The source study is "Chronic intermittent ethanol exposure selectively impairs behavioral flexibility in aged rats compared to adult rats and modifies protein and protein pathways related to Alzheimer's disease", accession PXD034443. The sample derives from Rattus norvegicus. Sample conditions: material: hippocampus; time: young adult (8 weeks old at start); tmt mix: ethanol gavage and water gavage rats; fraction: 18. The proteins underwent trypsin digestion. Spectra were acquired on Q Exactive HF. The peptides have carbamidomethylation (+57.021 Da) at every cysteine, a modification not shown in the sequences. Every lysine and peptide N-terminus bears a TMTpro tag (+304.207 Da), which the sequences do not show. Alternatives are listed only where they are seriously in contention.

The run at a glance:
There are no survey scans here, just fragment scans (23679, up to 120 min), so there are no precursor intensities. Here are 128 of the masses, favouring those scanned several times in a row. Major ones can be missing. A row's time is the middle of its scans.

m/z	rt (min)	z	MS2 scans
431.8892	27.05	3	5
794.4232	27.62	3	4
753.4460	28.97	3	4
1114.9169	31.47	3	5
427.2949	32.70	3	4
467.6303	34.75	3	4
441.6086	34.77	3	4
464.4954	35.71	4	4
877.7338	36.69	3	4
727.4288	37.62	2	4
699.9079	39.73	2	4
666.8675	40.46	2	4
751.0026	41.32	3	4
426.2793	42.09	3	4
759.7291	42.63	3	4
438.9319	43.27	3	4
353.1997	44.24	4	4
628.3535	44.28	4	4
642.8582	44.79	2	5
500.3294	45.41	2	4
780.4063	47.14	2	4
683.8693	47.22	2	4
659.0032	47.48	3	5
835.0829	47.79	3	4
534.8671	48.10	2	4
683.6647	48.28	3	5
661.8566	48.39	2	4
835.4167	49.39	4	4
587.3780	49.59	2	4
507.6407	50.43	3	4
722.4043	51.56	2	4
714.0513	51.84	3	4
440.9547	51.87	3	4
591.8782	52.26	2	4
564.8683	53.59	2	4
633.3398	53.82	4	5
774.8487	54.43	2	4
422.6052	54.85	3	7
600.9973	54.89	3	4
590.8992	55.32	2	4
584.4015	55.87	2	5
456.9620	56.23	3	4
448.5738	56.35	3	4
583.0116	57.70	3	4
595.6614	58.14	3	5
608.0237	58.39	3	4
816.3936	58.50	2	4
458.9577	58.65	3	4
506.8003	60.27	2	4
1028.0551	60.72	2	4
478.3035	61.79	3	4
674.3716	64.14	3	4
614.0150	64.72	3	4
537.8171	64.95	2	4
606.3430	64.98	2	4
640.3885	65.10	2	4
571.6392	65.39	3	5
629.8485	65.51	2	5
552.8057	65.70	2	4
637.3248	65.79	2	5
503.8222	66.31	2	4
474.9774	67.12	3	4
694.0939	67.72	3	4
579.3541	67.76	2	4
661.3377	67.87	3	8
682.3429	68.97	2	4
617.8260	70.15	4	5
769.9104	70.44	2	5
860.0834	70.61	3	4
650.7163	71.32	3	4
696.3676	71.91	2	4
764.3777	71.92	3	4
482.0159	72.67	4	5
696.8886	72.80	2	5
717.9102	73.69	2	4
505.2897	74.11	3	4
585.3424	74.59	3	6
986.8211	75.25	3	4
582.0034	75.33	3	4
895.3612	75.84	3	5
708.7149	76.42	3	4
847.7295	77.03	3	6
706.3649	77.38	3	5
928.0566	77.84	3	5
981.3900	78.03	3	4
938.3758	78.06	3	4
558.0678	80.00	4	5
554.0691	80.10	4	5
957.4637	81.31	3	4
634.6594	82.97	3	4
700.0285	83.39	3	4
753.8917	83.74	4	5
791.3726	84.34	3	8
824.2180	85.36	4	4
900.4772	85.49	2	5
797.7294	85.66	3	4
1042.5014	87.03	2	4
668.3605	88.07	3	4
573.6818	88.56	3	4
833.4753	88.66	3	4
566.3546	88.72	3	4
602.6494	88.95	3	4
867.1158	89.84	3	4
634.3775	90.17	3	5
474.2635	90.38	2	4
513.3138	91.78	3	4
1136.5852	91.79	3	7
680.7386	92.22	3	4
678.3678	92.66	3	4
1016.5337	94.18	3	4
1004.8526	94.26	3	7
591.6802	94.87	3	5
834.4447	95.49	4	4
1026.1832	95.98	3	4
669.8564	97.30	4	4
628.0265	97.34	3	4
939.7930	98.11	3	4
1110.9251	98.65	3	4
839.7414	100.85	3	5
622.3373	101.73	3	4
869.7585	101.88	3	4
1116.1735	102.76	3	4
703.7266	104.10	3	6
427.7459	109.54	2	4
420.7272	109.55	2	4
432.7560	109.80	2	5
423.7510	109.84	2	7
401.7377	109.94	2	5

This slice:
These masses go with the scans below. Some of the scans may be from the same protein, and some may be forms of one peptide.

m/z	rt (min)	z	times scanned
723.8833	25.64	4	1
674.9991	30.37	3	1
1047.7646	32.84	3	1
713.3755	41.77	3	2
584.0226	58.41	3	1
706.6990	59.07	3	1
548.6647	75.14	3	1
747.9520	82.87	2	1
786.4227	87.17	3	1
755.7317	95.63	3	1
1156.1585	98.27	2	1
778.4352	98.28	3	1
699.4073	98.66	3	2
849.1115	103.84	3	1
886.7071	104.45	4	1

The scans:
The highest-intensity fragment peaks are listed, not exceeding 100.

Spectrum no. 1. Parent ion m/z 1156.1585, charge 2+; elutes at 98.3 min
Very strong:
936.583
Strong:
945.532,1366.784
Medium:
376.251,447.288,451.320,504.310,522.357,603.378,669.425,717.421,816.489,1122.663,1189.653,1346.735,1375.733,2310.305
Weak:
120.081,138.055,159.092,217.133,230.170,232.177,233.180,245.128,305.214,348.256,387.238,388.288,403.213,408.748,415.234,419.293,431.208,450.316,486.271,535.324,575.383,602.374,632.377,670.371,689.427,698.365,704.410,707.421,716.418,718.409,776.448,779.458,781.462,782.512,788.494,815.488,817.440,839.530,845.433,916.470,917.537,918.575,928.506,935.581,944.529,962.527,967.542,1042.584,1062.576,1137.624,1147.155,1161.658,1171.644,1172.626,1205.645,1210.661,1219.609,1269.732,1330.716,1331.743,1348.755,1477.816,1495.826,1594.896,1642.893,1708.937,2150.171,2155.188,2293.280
Peak annotations: y1 +K at 451.32, y2 +A at 522.36, y3 +F at 669.43, y4 +L at 782.51, y5 +G at 839.53, y6 +P at 936.58, y7 +W at 1122.66, y8 +F at 1269.73, y9 +P at 1366.78, y10 +E at 1495.83, y11 +V at 1594.90, y12 +N at 1708.94, b1 +A at 376.25, b2 +A at 447.29, b3 +G at 504.31, b4 +V at 603.38, b5 +N at 717.42, b6 +V at 816.49, b7 +E at 945.53, b8 +P at 1042.58, b9 +F at 1189.65, b10 +W at 1375.73, b13 +PGL at 1642.89, y10-H2O at 1477.82, b7-NH3 at 928.51, b9-H2O at 1171.64, b9-NH3 at 1172.63, a1 at 348.26, a2 at 419.29, a4 at 575.38, a5 at 689.43, a6 at 788.49, a7 at 917.54, a9 at 1161.66, p-H2O++ at 1147.16, int PF-CO at 217.13, int PF at 245.13, int PGLF at 415.23, int PFW at 431.21, int PGLFA at 486.27, int PFWPGL at 698.37, Imm-F at 120.08, Imm-W at 159.09, cleaved tag at 305.21
Assignment: AAGVNVEPFWPGLFAK
Reliability: 0.99
From: Large ribosomal subunit protein P1 (Rplp1, P19944)

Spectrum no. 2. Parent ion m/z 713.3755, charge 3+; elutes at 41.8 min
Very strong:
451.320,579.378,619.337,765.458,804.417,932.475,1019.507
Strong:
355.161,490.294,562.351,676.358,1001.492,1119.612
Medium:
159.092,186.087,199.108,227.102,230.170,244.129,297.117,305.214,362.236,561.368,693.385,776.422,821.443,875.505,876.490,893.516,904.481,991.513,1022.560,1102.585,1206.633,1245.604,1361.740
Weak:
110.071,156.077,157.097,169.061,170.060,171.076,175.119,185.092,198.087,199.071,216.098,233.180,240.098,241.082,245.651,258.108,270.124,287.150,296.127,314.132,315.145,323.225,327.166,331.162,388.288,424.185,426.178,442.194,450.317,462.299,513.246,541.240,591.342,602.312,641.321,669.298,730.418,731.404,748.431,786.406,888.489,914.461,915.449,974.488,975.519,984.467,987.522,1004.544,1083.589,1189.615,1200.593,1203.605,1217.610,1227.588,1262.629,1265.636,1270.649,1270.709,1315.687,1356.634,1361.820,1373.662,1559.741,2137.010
Peak annotations: y1 +K at 451.32, y2 +Q at 579.38, y3 +W at 765.46, y4 +Q at 893.52, y5 +E at 1022.56, y6 +P at 1119.61, y7 +S at 1206.63, b1 +G at 362.24, b2 +Q at 490.29, b3 +E at 619.34, b4 +G at 676.36, b5 +Q at 804.42, b6 +Q at 932.48, b7 +S at 1019.51, b9 +PE at 1245.60, b10 +Q at 1373.66, b11 +W at 1559.74, y2-H2O at 561.37, y2-NH3 at 562.35, y3-NH3 at 748.43, y4-H2O at 875.51, y4-NH3 at 876.49, y5-H2O at 1004.54, y6-NH3 at 1102.59, y7-NH3 at 1189.62, b3-NH3 at 602.31, b5-H2O at 786.41, b6-H2O at 914.46, b6-NH3 at 915.45, b7-H2O at 1001.49, b9-H2O at 1227.59, b10-NH3 at 1356.63, a2 at 462.30, a3 at 591.34, a5 at 776.42, a6 at 904.48, a7 at 991.51, a9 at 1217.61, int SP-CO at 157.10, int SP at 185.09, int GQ at 186.09, int QS-H2O at 198.09, int PE-CO at 199.11, int QS at 216.10, int PE at 227.10, int QE-H2O at 240.10, int QE at 258.11, int QW-CO at 287.15, int SPE at 314.13, int QW at 315.15, int PEQ at 355.16, int QSPE at 442.19, int PEQW at 541.24, int PEQWQ at 669.30, Imm-W at 159.09, cleaved tag at 305.21
Assignment: GQEGQQSPEQWQK
Reliability: 0.99
From: a variant or close relative of Potassium channel subfamily T member 2 (Kcnt2, Q6UVM4)

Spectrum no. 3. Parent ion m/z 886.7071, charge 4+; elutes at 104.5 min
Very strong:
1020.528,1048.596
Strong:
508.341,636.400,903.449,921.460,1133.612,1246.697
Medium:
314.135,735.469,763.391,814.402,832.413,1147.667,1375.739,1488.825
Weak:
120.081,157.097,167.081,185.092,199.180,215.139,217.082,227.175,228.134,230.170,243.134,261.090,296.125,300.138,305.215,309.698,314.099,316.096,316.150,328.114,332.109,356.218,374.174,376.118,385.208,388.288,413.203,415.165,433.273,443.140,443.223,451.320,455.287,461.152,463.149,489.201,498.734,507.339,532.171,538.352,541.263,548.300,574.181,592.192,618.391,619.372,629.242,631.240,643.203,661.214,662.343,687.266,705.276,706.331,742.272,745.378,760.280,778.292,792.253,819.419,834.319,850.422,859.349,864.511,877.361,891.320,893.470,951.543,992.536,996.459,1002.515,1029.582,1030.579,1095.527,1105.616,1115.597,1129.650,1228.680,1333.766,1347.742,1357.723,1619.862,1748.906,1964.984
Peak annotations: y1 +K at 451.32, y2 +G at 508.34, y3 +Q at 636.40, y4 +V at 735.47, y5 +E at 864.51, y6 +S at 951.54, y7 +P at 1048.60, y8 +V at 1147.67, y10 +SV at 1333.77, b1 +Q at 433.27, b2 +D at 548.30, b3 +N at 662.34, b4 +T at 763.39, b5 +S at 850.42, b6 +A at 921.46, b7 +V at 1020.53, b8 +L at 1133.61, b9 +L at 1246.70, b10 +E at 1375.74, b11 +L at 1488.83, b12 +M at 1619.86, b13 +E at 1748.91, b15 +DT at 1964.98, y3-H2O at 618.39, y3-NH3 at 619.37, y7-H2O at 1030.58, y8-H2O at 1129.65, b4-H2O at 745.38, b5-H2O at 832.41, b6-H2O at 903.45, b7-H2O at 1002.52, b8-H2O at 1115.60, b9-H2O at 1228.68, b10-H2O at 1357.72, a6 at 893.47, a7 at 992.54, a8 at 1105.62, a10 at 1347.74, int PS-CO at 157.10, int PS-H2O at 167.08, int PS at 185.09, int LL-CO at 199.18, int LE-CO at 215.14, int DT at 217.08, int LL at 227.18, int VQ at 228.13, int LE at 243.13, int ME at 261.09, int PSE-H2O at 296.13, int DTD-H2O at 314.10, int PSE at 314.14, int SEV at 316.15, int DTD at 332.11, int LLE at 356.22, int ELM at 374.17, int MED at 376.12, int VPSE at 413.20, int VLLE at 455.29, int EDTD at 461.15, int DTDM at 463.15, int LMED at 489.20, int PSEVQ at 541.26, cleaved tag at 305.22
Assignment: QDNTSAVLLELMEDTDMSVVPSEVQGK
Reliability: 0.99
From: PNMA family member 2 (Pnma2, D4A068)

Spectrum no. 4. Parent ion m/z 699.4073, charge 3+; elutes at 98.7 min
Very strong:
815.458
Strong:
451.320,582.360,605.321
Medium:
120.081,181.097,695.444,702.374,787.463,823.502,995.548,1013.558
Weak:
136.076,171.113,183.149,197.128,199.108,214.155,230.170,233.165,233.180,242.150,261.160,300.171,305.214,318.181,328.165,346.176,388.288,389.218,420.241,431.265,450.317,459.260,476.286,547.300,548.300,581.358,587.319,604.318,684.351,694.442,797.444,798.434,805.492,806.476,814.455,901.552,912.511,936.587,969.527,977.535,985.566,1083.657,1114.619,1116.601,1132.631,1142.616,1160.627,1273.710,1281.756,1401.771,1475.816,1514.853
Peak annotations: y1 +K at 451.32, y2 +M at 582.36, y3 +L at 695.44, y4 +Q at 823.50, y5 +L at 936.59, y6 +F at 1083.66, y8 +PT at 1281.76, b1 +D at 420.24, b2 +Q at 548.30, b3 +G at 605.32, b4 +P at 702.37, b5 +L at 815.46, b6 +P at 912.51, b7 +T at 1013.56, b8 +F at 1160.63, b9 +L at 1273.71, b10 +Q at 1401.77, b11 +L at 1514.85, y4-H2O at 805.49, y4-NH3 at 806.48, b5-H2O at 797.44, b5-NH3 at 798.43, b7-H2O at 995.55, b8-H2O at 1142.62, a5 at 787.46, a7 at 985.57, a8 at 1132.63, int PT-CO at 171.11, int PT-H2O at 181.10, int PT at 199.11, int LQ-CO at 214.16, int FL-CO at 233.17, int LQ at 242.15, int FL at 261.16, int PTF-H2O at 328.17, int PTF at 346.18, int FLQ at 389.22, int LPTF at 459.26, int PTFLQ at 587.32, Imm-F at 120.08, cleaved tag at 305.21
Assignment: DQGPLPTFLQLMK
Reliability: 0.99
From: PNMA family member 2 (Pnma2, D4A068)

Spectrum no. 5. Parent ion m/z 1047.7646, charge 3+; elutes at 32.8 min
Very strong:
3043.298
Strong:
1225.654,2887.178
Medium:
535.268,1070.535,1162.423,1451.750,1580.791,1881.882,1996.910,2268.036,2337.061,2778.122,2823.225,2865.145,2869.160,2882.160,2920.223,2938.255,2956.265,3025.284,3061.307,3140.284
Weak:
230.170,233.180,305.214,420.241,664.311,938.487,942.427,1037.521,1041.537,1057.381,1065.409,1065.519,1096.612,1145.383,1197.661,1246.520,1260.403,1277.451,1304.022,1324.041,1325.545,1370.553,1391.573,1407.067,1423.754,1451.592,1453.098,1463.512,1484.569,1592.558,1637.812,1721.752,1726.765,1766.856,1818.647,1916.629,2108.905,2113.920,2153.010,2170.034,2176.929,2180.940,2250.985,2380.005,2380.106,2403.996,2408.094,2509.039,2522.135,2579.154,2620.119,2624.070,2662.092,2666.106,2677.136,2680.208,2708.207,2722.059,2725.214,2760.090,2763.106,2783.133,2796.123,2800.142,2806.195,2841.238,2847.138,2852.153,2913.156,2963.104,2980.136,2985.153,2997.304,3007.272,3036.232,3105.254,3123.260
Peak annotations: none made
Assignment: no confident match

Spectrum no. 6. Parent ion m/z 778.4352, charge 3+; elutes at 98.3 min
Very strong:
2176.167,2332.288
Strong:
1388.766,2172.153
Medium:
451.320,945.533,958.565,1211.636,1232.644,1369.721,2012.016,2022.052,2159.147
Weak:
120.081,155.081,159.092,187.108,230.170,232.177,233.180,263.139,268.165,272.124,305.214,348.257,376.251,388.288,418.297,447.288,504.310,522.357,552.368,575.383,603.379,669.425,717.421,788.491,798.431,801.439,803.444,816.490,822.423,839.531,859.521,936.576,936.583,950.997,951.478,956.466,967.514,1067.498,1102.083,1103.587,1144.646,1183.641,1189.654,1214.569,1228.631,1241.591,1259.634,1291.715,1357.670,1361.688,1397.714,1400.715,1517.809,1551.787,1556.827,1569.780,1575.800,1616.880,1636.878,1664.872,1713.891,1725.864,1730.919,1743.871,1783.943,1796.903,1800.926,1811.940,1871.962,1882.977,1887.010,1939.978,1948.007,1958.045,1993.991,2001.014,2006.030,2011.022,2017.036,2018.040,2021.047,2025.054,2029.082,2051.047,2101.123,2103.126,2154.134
Peak annotations: none made
Assignment: unknown

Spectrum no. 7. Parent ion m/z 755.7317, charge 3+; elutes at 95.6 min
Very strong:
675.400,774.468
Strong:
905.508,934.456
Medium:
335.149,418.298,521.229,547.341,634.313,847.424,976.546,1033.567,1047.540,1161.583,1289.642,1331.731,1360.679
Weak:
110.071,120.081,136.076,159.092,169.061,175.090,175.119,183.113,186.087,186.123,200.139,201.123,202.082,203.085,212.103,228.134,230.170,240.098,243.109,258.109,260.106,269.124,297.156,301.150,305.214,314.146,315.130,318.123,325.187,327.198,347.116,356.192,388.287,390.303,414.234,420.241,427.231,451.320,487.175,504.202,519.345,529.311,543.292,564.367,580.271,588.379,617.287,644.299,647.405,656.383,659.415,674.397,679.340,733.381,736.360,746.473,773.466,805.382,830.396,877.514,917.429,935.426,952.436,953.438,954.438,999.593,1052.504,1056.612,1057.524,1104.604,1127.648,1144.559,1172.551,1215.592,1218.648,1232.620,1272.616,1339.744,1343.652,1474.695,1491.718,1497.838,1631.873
Peak annotations: y1 +R at 175.12, y2 +C at 335.15, y3 +W at 521.23, y4 +L at 634.31, y5 +V at 733.38, y6 +N at 847.42, y7 +S at 934.46, y8 +L at 1047.54, y9 +N at 1161.58, y10 +A at 1232.62, y11 +G at 1289.64, y12 +A at 1360.68, y13 +M at 1491.72, b1 +L at 418.30, b2 +E at 547.34, b3 +Q at 675.40, b4 +V at 774.47, b5 +M at 905.51, b6 +A at 976.55, b7 +G at 1033.57, b8 +A at 1104.60, b9 +N at 1218.65, b10 +L at 1331.73, b13 +SNV at 1631.87, y2-NH3 at 318.12, y3-NH3 at 504.20, y4-NH3 at 617.29, y6-NH3 at 830.40, y7-NH3 at 917.43, y9-NH3 at 1144.56, y10-NH3 at 1215.59, y11-NH3 at 1272.62, y12-NH3 at 1343.65, y13-NH3 at 1474.70, a1 at 390.30, a2 at 519.35, a3 at 647.41, a4 at 746.47, a5 at 877.51, int MA-CO at 175.09, int LS-H2O at 183.11, int AN at 186.09, int QV-CO at 200.14, int LS at 201.12, int SN at 202.08, int MA at 203.09, int QV at 228.13, int EQ-H2O at 240.10, int GAN at 243.11, int EQ at 258.11, int MAG at 260.11, int SNV at 301.15, int AGAN at 314.15, int WC at 347.12, int GANL at 356.19, int LSNV at 414.23, Imm-W at 159.09, cleaved tag at 305.21
Assignment: LEQVMAGANLSNVLWCR
Reliability: 0.99
From: PNMA family member 2 (Pnma2, D4A068)

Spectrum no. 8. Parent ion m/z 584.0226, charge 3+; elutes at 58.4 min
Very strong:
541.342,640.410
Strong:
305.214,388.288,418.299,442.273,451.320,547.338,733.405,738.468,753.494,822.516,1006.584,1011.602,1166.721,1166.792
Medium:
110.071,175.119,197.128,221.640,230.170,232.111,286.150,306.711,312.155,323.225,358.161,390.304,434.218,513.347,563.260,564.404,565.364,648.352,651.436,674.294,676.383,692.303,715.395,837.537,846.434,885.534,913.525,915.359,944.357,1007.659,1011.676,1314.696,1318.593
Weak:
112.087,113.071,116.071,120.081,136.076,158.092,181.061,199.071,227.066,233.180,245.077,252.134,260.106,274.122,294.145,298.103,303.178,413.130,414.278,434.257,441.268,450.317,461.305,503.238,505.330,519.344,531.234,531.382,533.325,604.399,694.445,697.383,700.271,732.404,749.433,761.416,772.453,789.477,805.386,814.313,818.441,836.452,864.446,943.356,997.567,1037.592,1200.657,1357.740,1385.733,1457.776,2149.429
Peak annotations: y1 +K at 451.32, y2 +L at 564.40, y3 +S at 651.44, y4 +S at 738.47, y5 +V at 837.54, y6 +C at 997.57, b1 +H at 442.27, b1++ at 221.64, b2 +V at 541.34, b3 +V at 640.41, b4 +L at 753.49, b5 +C at 913.53, a1 at 414.28, a2 at 513.35, a5 at 885.53, Imm-H at 110.07, cleaved tag at 305.21
Assignment: HVVLCVSSLK
Reliability: 0.99
From: Potassium channel subfamily T member 2 (Kcnt2, Q6UVM4) (or a close relative)

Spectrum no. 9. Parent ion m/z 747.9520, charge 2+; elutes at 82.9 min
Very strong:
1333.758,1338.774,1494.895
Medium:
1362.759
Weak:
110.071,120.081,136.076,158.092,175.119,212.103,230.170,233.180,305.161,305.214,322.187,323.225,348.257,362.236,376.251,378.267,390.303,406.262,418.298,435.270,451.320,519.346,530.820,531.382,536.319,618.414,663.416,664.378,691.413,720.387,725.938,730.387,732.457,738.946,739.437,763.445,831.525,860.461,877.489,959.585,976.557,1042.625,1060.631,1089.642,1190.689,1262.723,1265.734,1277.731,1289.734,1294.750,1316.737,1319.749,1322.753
Peak annotations: y1 +R at 175.12, y2 +F at 322.19, y3 +L at 435.27, y4 +T at 536.32, y5 +Q at 664.38, y6 +V at 763.45, y7 +N at 877.49, y8 +V at 976.56, y9 +I at 1089.64, b1 +T at 406.26, b2 +I at 519.35, b3 +V at 618.41, b4 +N at 732.46, b5 +V at 831.53, b6 +Q at 959.59, b7 +T at 1060.63, y1-NH3 at 158.09, y2-NH3 at 305.16, y7-NH3 at 860.46, b7-H2O at 1042.63, a1 at 378.27, p-H2O++ at 738.95, p-NH3++ at 739.44, p at 1494.90, Imm-F at 120.08, cleaved tag at 305.21
Assignment: TIVNVQTLFR
Reliability: 0.99
From: Potassium channel subfamily T member 2 (Kcnt2, Q6UVM4)

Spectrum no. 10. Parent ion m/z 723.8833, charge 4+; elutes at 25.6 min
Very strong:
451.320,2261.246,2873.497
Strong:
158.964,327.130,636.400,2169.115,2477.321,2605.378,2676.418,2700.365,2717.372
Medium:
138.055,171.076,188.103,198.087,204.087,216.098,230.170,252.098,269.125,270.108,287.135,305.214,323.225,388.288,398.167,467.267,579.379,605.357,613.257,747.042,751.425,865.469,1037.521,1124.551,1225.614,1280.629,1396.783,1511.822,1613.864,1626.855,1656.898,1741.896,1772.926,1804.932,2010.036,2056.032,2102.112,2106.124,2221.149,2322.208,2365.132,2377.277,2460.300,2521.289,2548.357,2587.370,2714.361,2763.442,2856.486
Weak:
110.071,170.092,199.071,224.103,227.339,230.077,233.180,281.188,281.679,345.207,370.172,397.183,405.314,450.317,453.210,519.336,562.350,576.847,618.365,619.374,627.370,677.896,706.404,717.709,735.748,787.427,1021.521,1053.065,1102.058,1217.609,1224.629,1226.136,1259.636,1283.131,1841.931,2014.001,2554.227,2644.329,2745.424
Peak annotations: none made
Assignment: no peptide assigned

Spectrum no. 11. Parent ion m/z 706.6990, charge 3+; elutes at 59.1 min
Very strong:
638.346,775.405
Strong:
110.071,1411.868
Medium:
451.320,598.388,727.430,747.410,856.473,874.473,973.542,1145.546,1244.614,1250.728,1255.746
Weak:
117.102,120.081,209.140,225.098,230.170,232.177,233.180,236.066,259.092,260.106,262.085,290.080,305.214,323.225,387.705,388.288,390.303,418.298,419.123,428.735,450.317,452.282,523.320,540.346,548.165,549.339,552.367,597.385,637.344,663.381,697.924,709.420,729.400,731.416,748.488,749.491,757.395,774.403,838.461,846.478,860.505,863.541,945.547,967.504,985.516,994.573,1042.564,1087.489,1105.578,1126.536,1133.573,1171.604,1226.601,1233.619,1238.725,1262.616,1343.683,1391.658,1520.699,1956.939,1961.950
Peak annotations: y1 +K at 451.32, y2 +F at 598.39, y3 +E at 727.43, y4 +E at 856.47, y5 +E at 985.52, y6 +C at 1145.55, y7 +V at 1244.61, y8 +V at 1343.68, b1 +F at 452.28, b2 +A at 523.32, b3 +D at 638.35, b4 +H at 775.41, b5 +V at 874.47, b6 +V at 973.54, b7 +C at 1133.57, b8 +E at 1262.62, b9 +E at 1391.66, b10 +E at 1520.70, y3-H2O at 709.42, y4-H2O at 838.46, y5-H2O at 967.50, y7-H2O at 1226.60, b4-H2O at 757.40, a4 at 747.41, a5 at 846.48, a6 at 945.55, a7 at 1105.58, int EE at 259.09, int VC at 260.11, int CE-CO at 262.09, int CE at 290.08, int CEE at 419.12, int CEEE at 548.17, Imm-H at 110.07, Imm-F at 120.08, cleaved tag at 305.21
Assignment: FADHVVCEEEFK
Reliability: 0.99
From: Potassium channel subfamily T member 2 (Kcnt2, Q6UVM4)

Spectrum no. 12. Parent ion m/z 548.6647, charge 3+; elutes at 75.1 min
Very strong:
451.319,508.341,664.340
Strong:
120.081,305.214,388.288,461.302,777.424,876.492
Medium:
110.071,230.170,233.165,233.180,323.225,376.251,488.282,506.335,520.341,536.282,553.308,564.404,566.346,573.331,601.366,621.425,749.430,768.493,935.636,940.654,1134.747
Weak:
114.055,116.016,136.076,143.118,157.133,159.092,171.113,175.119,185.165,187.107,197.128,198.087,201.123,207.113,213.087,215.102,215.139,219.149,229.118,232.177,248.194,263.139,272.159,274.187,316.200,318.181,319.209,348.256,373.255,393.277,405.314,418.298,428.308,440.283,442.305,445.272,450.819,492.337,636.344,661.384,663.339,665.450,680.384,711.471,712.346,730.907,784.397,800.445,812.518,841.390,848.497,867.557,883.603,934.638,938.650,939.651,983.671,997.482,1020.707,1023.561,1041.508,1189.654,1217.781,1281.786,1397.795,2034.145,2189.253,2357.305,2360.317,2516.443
Peak annotations: y1 +K at 451.32, y2 +G at 508.34, y3 +I at 621.43, y4 +F at 768.49, y5 +V at 867.56, b1 +A at 376.25, b2 +C at 536.28, b3 +Q at 664.34, b4 +L at 777.42, b5 +V at 876.49, b6 +F at 1023.56, a1 at 348.26, a3 at 636.34, a4 at 749.43, a5 at 848.50, int IG-CO at 143.12, int IG at 171.11, int FIG at 318.18, int QLVF at 488.28, Imm-F at 120.08, cleaved tag at 305.21
Assignment: ACQLVFIGK
Reliability: 0.99
From: Zinc-regulated GTPase metalloprotein activator 1 (Zng1, Q99MB4)

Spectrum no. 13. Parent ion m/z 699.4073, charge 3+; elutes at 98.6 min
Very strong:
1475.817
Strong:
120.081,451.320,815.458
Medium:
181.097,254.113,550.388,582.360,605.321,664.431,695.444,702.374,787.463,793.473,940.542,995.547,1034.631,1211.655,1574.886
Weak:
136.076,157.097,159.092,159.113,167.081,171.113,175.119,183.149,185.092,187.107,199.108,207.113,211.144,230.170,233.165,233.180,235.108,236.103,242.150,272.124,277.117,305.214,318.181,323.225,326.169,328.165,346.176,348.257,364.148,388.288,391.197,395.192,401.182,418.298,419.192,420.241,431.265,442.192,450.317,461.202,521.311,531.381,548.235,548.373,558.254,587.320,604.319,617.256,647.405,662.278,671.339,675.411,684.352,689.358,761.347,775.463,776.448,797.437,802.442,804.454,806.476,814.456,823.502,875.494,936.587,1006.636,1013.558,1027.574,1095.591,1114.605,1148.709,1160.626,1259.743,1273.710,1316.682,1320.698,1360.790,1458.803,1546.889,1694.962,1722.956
Same precursor as scan 4 and at about the same time. Shared peaks include scan 4's b7, b8, b9, y1, y2, y3, y4 and y5.
Peak annotations: y1 +K at 451.32, y2 +M at 582.36, y3 +L at 695.44, y4 +Q at 823.50, y5 +L at 936.59, b1 +D at 420.24, b3 +QG at 605.32, b4 +P at 702.37, b5 +L at 815.46, b7 +PT at 1013.56, b8 +F at 1160.63, b9 +L at 1273.71, y4-NH3 at 806.48, b7-H2O at 995.55, a5 at 787.46, int PTF-H2O at 328.17, int PTF at 346.18, int PTFLQ at 587.32, Imm-F at 120.08, cleaved tag at 305.21
Assignment: DQGPLPTFLQLMK
Reliability: 0.99
From: PNMA family member 2 (Pnma2, D4A068)

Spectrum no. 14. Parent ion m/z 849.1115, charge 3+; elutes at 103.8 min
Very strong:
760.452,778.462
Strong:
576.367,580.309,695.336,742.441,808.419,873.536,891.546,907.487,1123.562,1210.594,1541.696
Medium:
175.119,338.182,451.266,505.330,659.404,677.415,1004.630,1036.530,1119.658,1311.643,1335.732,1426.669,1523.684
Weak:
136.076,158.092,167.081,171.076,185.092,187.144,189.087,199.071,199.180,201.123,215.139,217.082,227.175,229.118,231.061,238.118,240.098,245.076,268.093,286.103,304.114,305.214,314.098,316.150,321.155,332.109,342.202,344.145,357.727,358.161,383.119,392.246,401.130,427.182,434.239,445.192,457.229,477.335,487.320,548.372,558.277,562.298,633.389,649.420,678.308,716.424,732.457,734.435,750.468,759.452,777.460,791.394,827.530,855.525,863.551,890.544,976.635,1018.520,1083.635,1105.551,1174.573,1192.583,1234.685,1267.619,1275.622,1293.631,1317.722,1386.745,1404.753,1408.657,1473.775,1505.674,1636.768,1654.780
Peak annotations: y1 +R at 175.12, y2 +Y at 338.18, y3 +L at 451.27, y4 +E at 580.31, y5 +D at 695.34, y6 +L at 808.42, y7 +V at 907.49, y8 +E at 1036.53, y9 +S at 1123.56, y10 +S at 1210.59, y11 +T at 1311.64, y12 +D at 1426.67, y13 +D at 1541.70, y14 +I at 1654.78, b1 +S at 392.25, b2 +I at 505.33, b3 +A at 576.37, b4 +T at 677.42, b5 +T at 778.46, b6 +L at 891.55, b7 +I at 1004.63, b8 +D at 1119.66, b9 +D at 1234.69, b10 +T at 1335.73, y1-NH3 at 158.09, y2-NH3 at 321.16, y3-NH3 at 434.24, y4-H2O at 562.30, y5-NH3 at 678.31, y6-NH3 at 791.39, y8-H2O at 1018.52, y9-H2O at 1105.55, y10-H2O at 1192.58, y11-H2O at 1293.63, y12-H2O at 1408.66, y13-H2O at 1523.68, y14-H2O at 1636.77, b2-H2O at 487.32, b4-H2O at 659.40, b5-H2O at 760.45, b6-H2O at 873.54, b10-H2O at 1317.72, b11-H2O at 1404.75, a2 at 477.34, a3 at 548.37, a4 at 649.42, a5 at 750.47, a6 at 863.55, a7 at 976.64, int TS-H2O at 171.08, int TL-CO at 187.14, int TS at 189.09, int DT-H2O at 199.07, int LI-CO at 199.18, int ID-CO at 201.12, int TL at 215.14, int DT at 217.08, int LI at 227.18, int ID at 229.12, int DD at 231.06, int DE at 245.08, int DTS-H2O at 286.10, int DTS at 304.11, int DDT-H2O at 314.10, int SEV at 316.15, int DDT at 332.11, int LID at 342.20, int IDD at 344.15, int LDE at 358.16, int IDDT at 445.19, int LIDD at 457.23, Imm-Y at 136.08, cleaved tag at 305.21
Assignment: SIATTLIDDTSSEVLDELYR
Reliability: 0.99
From: Tumor necrosis factor alpha-induced protein 8 (Tnfaip8, D4A9G3)

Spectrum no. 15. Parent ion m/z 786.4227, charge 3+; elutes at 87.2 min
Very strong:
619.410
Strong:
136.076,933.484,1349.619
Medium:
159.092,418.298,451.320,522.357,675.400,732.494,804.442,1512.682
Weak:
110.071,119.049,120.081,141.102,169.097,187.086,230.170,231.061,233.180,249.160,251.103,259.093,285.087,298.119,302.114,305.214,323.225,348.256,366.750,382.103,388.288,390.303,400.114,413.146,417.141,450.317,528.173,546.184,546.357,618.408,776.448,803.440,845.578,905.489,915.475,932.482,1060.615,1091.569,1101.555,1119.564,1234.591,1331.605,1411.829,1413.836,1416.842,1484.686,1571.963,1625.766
Peak annotations: y1 +K at 451.32, y2 +A at 522.36, y3 +P at 619.41, y4 +I at 732.49, y4++ at 366.75, y5 +I at 845.58, b1 +I at 418.30, b2 +Q at 546.36, b3 +E at 675.40, b4 +E at 804.44, b5 +E at 933.48, b6 +W at 1119.56, b7 +D at 1234.59, b8 +D at 1349.62, b9 +Y at 1512.68, b10 +I at 1625.77, b5-H2O at 915.48, b6-H2O at 1101.56, b8-H2O at 1331.61, a1 at 390.30, a4 at 776.45, a5 at 905.49, a6 at 1091.57, a9 at 1484.69, int PA-CO at 141.10, int PA at 169.10, int DD at 231.06, int EE at 259.09, int WD at 302.11, int WDD at 417.14, int EWDD at 546.18, Imm-Y at 136.08, Imm-W at 159.09, cleaved tag at 305.21
Assignment: IQEEEWDDYIIPAK
Reliability: 0.99
From: Rho guanine nucleotide exchange factor 28 (Arhgef28, P0C6P5)

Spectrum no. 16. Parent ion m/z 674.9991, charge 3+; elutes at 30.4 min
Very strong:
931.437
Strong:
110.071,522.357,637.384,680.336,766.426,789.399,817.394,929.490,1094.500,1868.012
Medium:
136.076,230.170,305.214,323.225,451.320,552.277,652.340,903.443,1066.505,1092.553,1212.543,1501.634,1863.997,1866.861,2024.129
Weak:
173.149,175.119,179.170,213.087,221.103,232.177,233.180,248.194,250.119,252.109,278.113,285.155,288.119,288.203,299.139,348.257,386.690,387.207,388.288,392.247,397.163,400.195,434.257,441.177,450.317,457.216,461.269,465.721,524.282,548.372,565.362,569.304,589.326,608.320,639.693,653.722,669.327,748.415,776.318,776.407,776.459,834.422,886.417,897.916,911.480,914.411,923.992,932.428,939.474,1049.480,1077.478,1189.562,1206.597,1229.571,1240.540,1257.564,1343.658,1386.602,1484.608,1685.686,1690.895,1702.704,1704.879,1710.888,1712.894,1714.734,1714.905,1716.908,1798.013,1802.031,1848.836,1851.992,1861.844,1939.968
Peak annotations: y1 +K at 451.32, y2 +A at 522.36, y3 +D at 637.38, y4 +E at 766.43, y5 +Y at 929.49, y6 +Y at 1092.55, y7 +N at 1206.60, y8 +H at 1343.66, b1 +S at 392.25, b2 +C at 552.28, b3 +Q at 680.34, b4 +H at 817.39, b5 +N at 931.44, b6 +Y at 1094.50, b7 +Y at 1257.56, b8 +E at 1386.60, b9 +D at 1501.63, y4-H2O at 748.42, y5-H2O at 911.48, y7-NH3 at 1189.56, b4-H2O++ at 400.20, b5-NH3 at 914.41, b5-H2O++ at 457.22, b6-NH3 at 1077.48, b7-NH3 at 1240.54, b9-NH3 at 1484.61, a2 at 524.28, a3 at 652.34, a4 at 789.40, a5 at 903.44, a6 at 1066.51, a7 at 1229.57, p-NH3+++ at 669.33, int NY-CO at 250.12, int HN at 252.11, int NY at 278.11, int NYY at 441.18, Imm-H at 110.07, Imm-Y at 136.08, cleaved tag at 305.21
Assignment: SCQHNYYEDAK
Reliability: 0.99
From: Potassium channel subfamily T member 2 (Kcnt2, Q6UVM4)

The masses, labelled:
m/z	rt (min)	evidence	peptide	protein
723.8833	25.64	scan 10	no label	-
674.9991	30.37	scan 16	SCQHNYYEDAK	Kcnt2
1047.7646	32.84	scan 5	no label	-
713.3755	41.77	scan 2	GQEGQQSPEQWQK	a variant or close relative of Kcnt2
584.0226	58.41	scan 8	HVVLCVSSLK	Kcnt2 (or a close relative)
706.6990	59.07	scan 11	FADHVVCEEEFK	Kcnt2
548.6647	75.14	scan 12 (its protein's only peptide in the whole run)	ACQLVFIGK	Zng1 (rests on one peptide)
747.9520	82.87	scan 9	TIVNVQTLFR	Kcnt2
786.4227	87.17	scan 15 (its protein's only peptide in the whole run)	IQEEEWDDYIIPAK	Arhgef28 (rests on one peptide)
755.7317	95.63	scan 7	LEQVMAGANLSNVLWCR	Pnma2
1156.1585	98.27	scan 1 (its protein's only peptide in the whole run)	AAGVNVEPFWPGLFAK	Rplp1 (rests on one peptide)
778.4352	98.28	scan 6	no label	-
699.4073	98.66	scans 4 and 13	DQGPLPTFLQLMK	Pnma2
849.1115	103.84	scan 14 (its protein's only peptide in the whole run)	SIATTLIDDTSSEVLDELYR	Tnfaip8 (rests on one peptide)
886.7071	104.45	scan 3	QDNTSAVLLELMEDTDMSVVPSEVQGK	Pnma2

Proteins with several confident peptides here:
- Scans 2, 8, 9, 11 and 16: 5 peptides of Potassium channel subfamily T member 2 (Kcnt2, Q6UVM4) or of its close relatives.
- Scans 3, 4, 7 and 13: 3 peptides of PNMA family member 2 (Pnma2, D4A068). These scans cover residues 59-85, 295-311 and 317-329 of its 364 residues.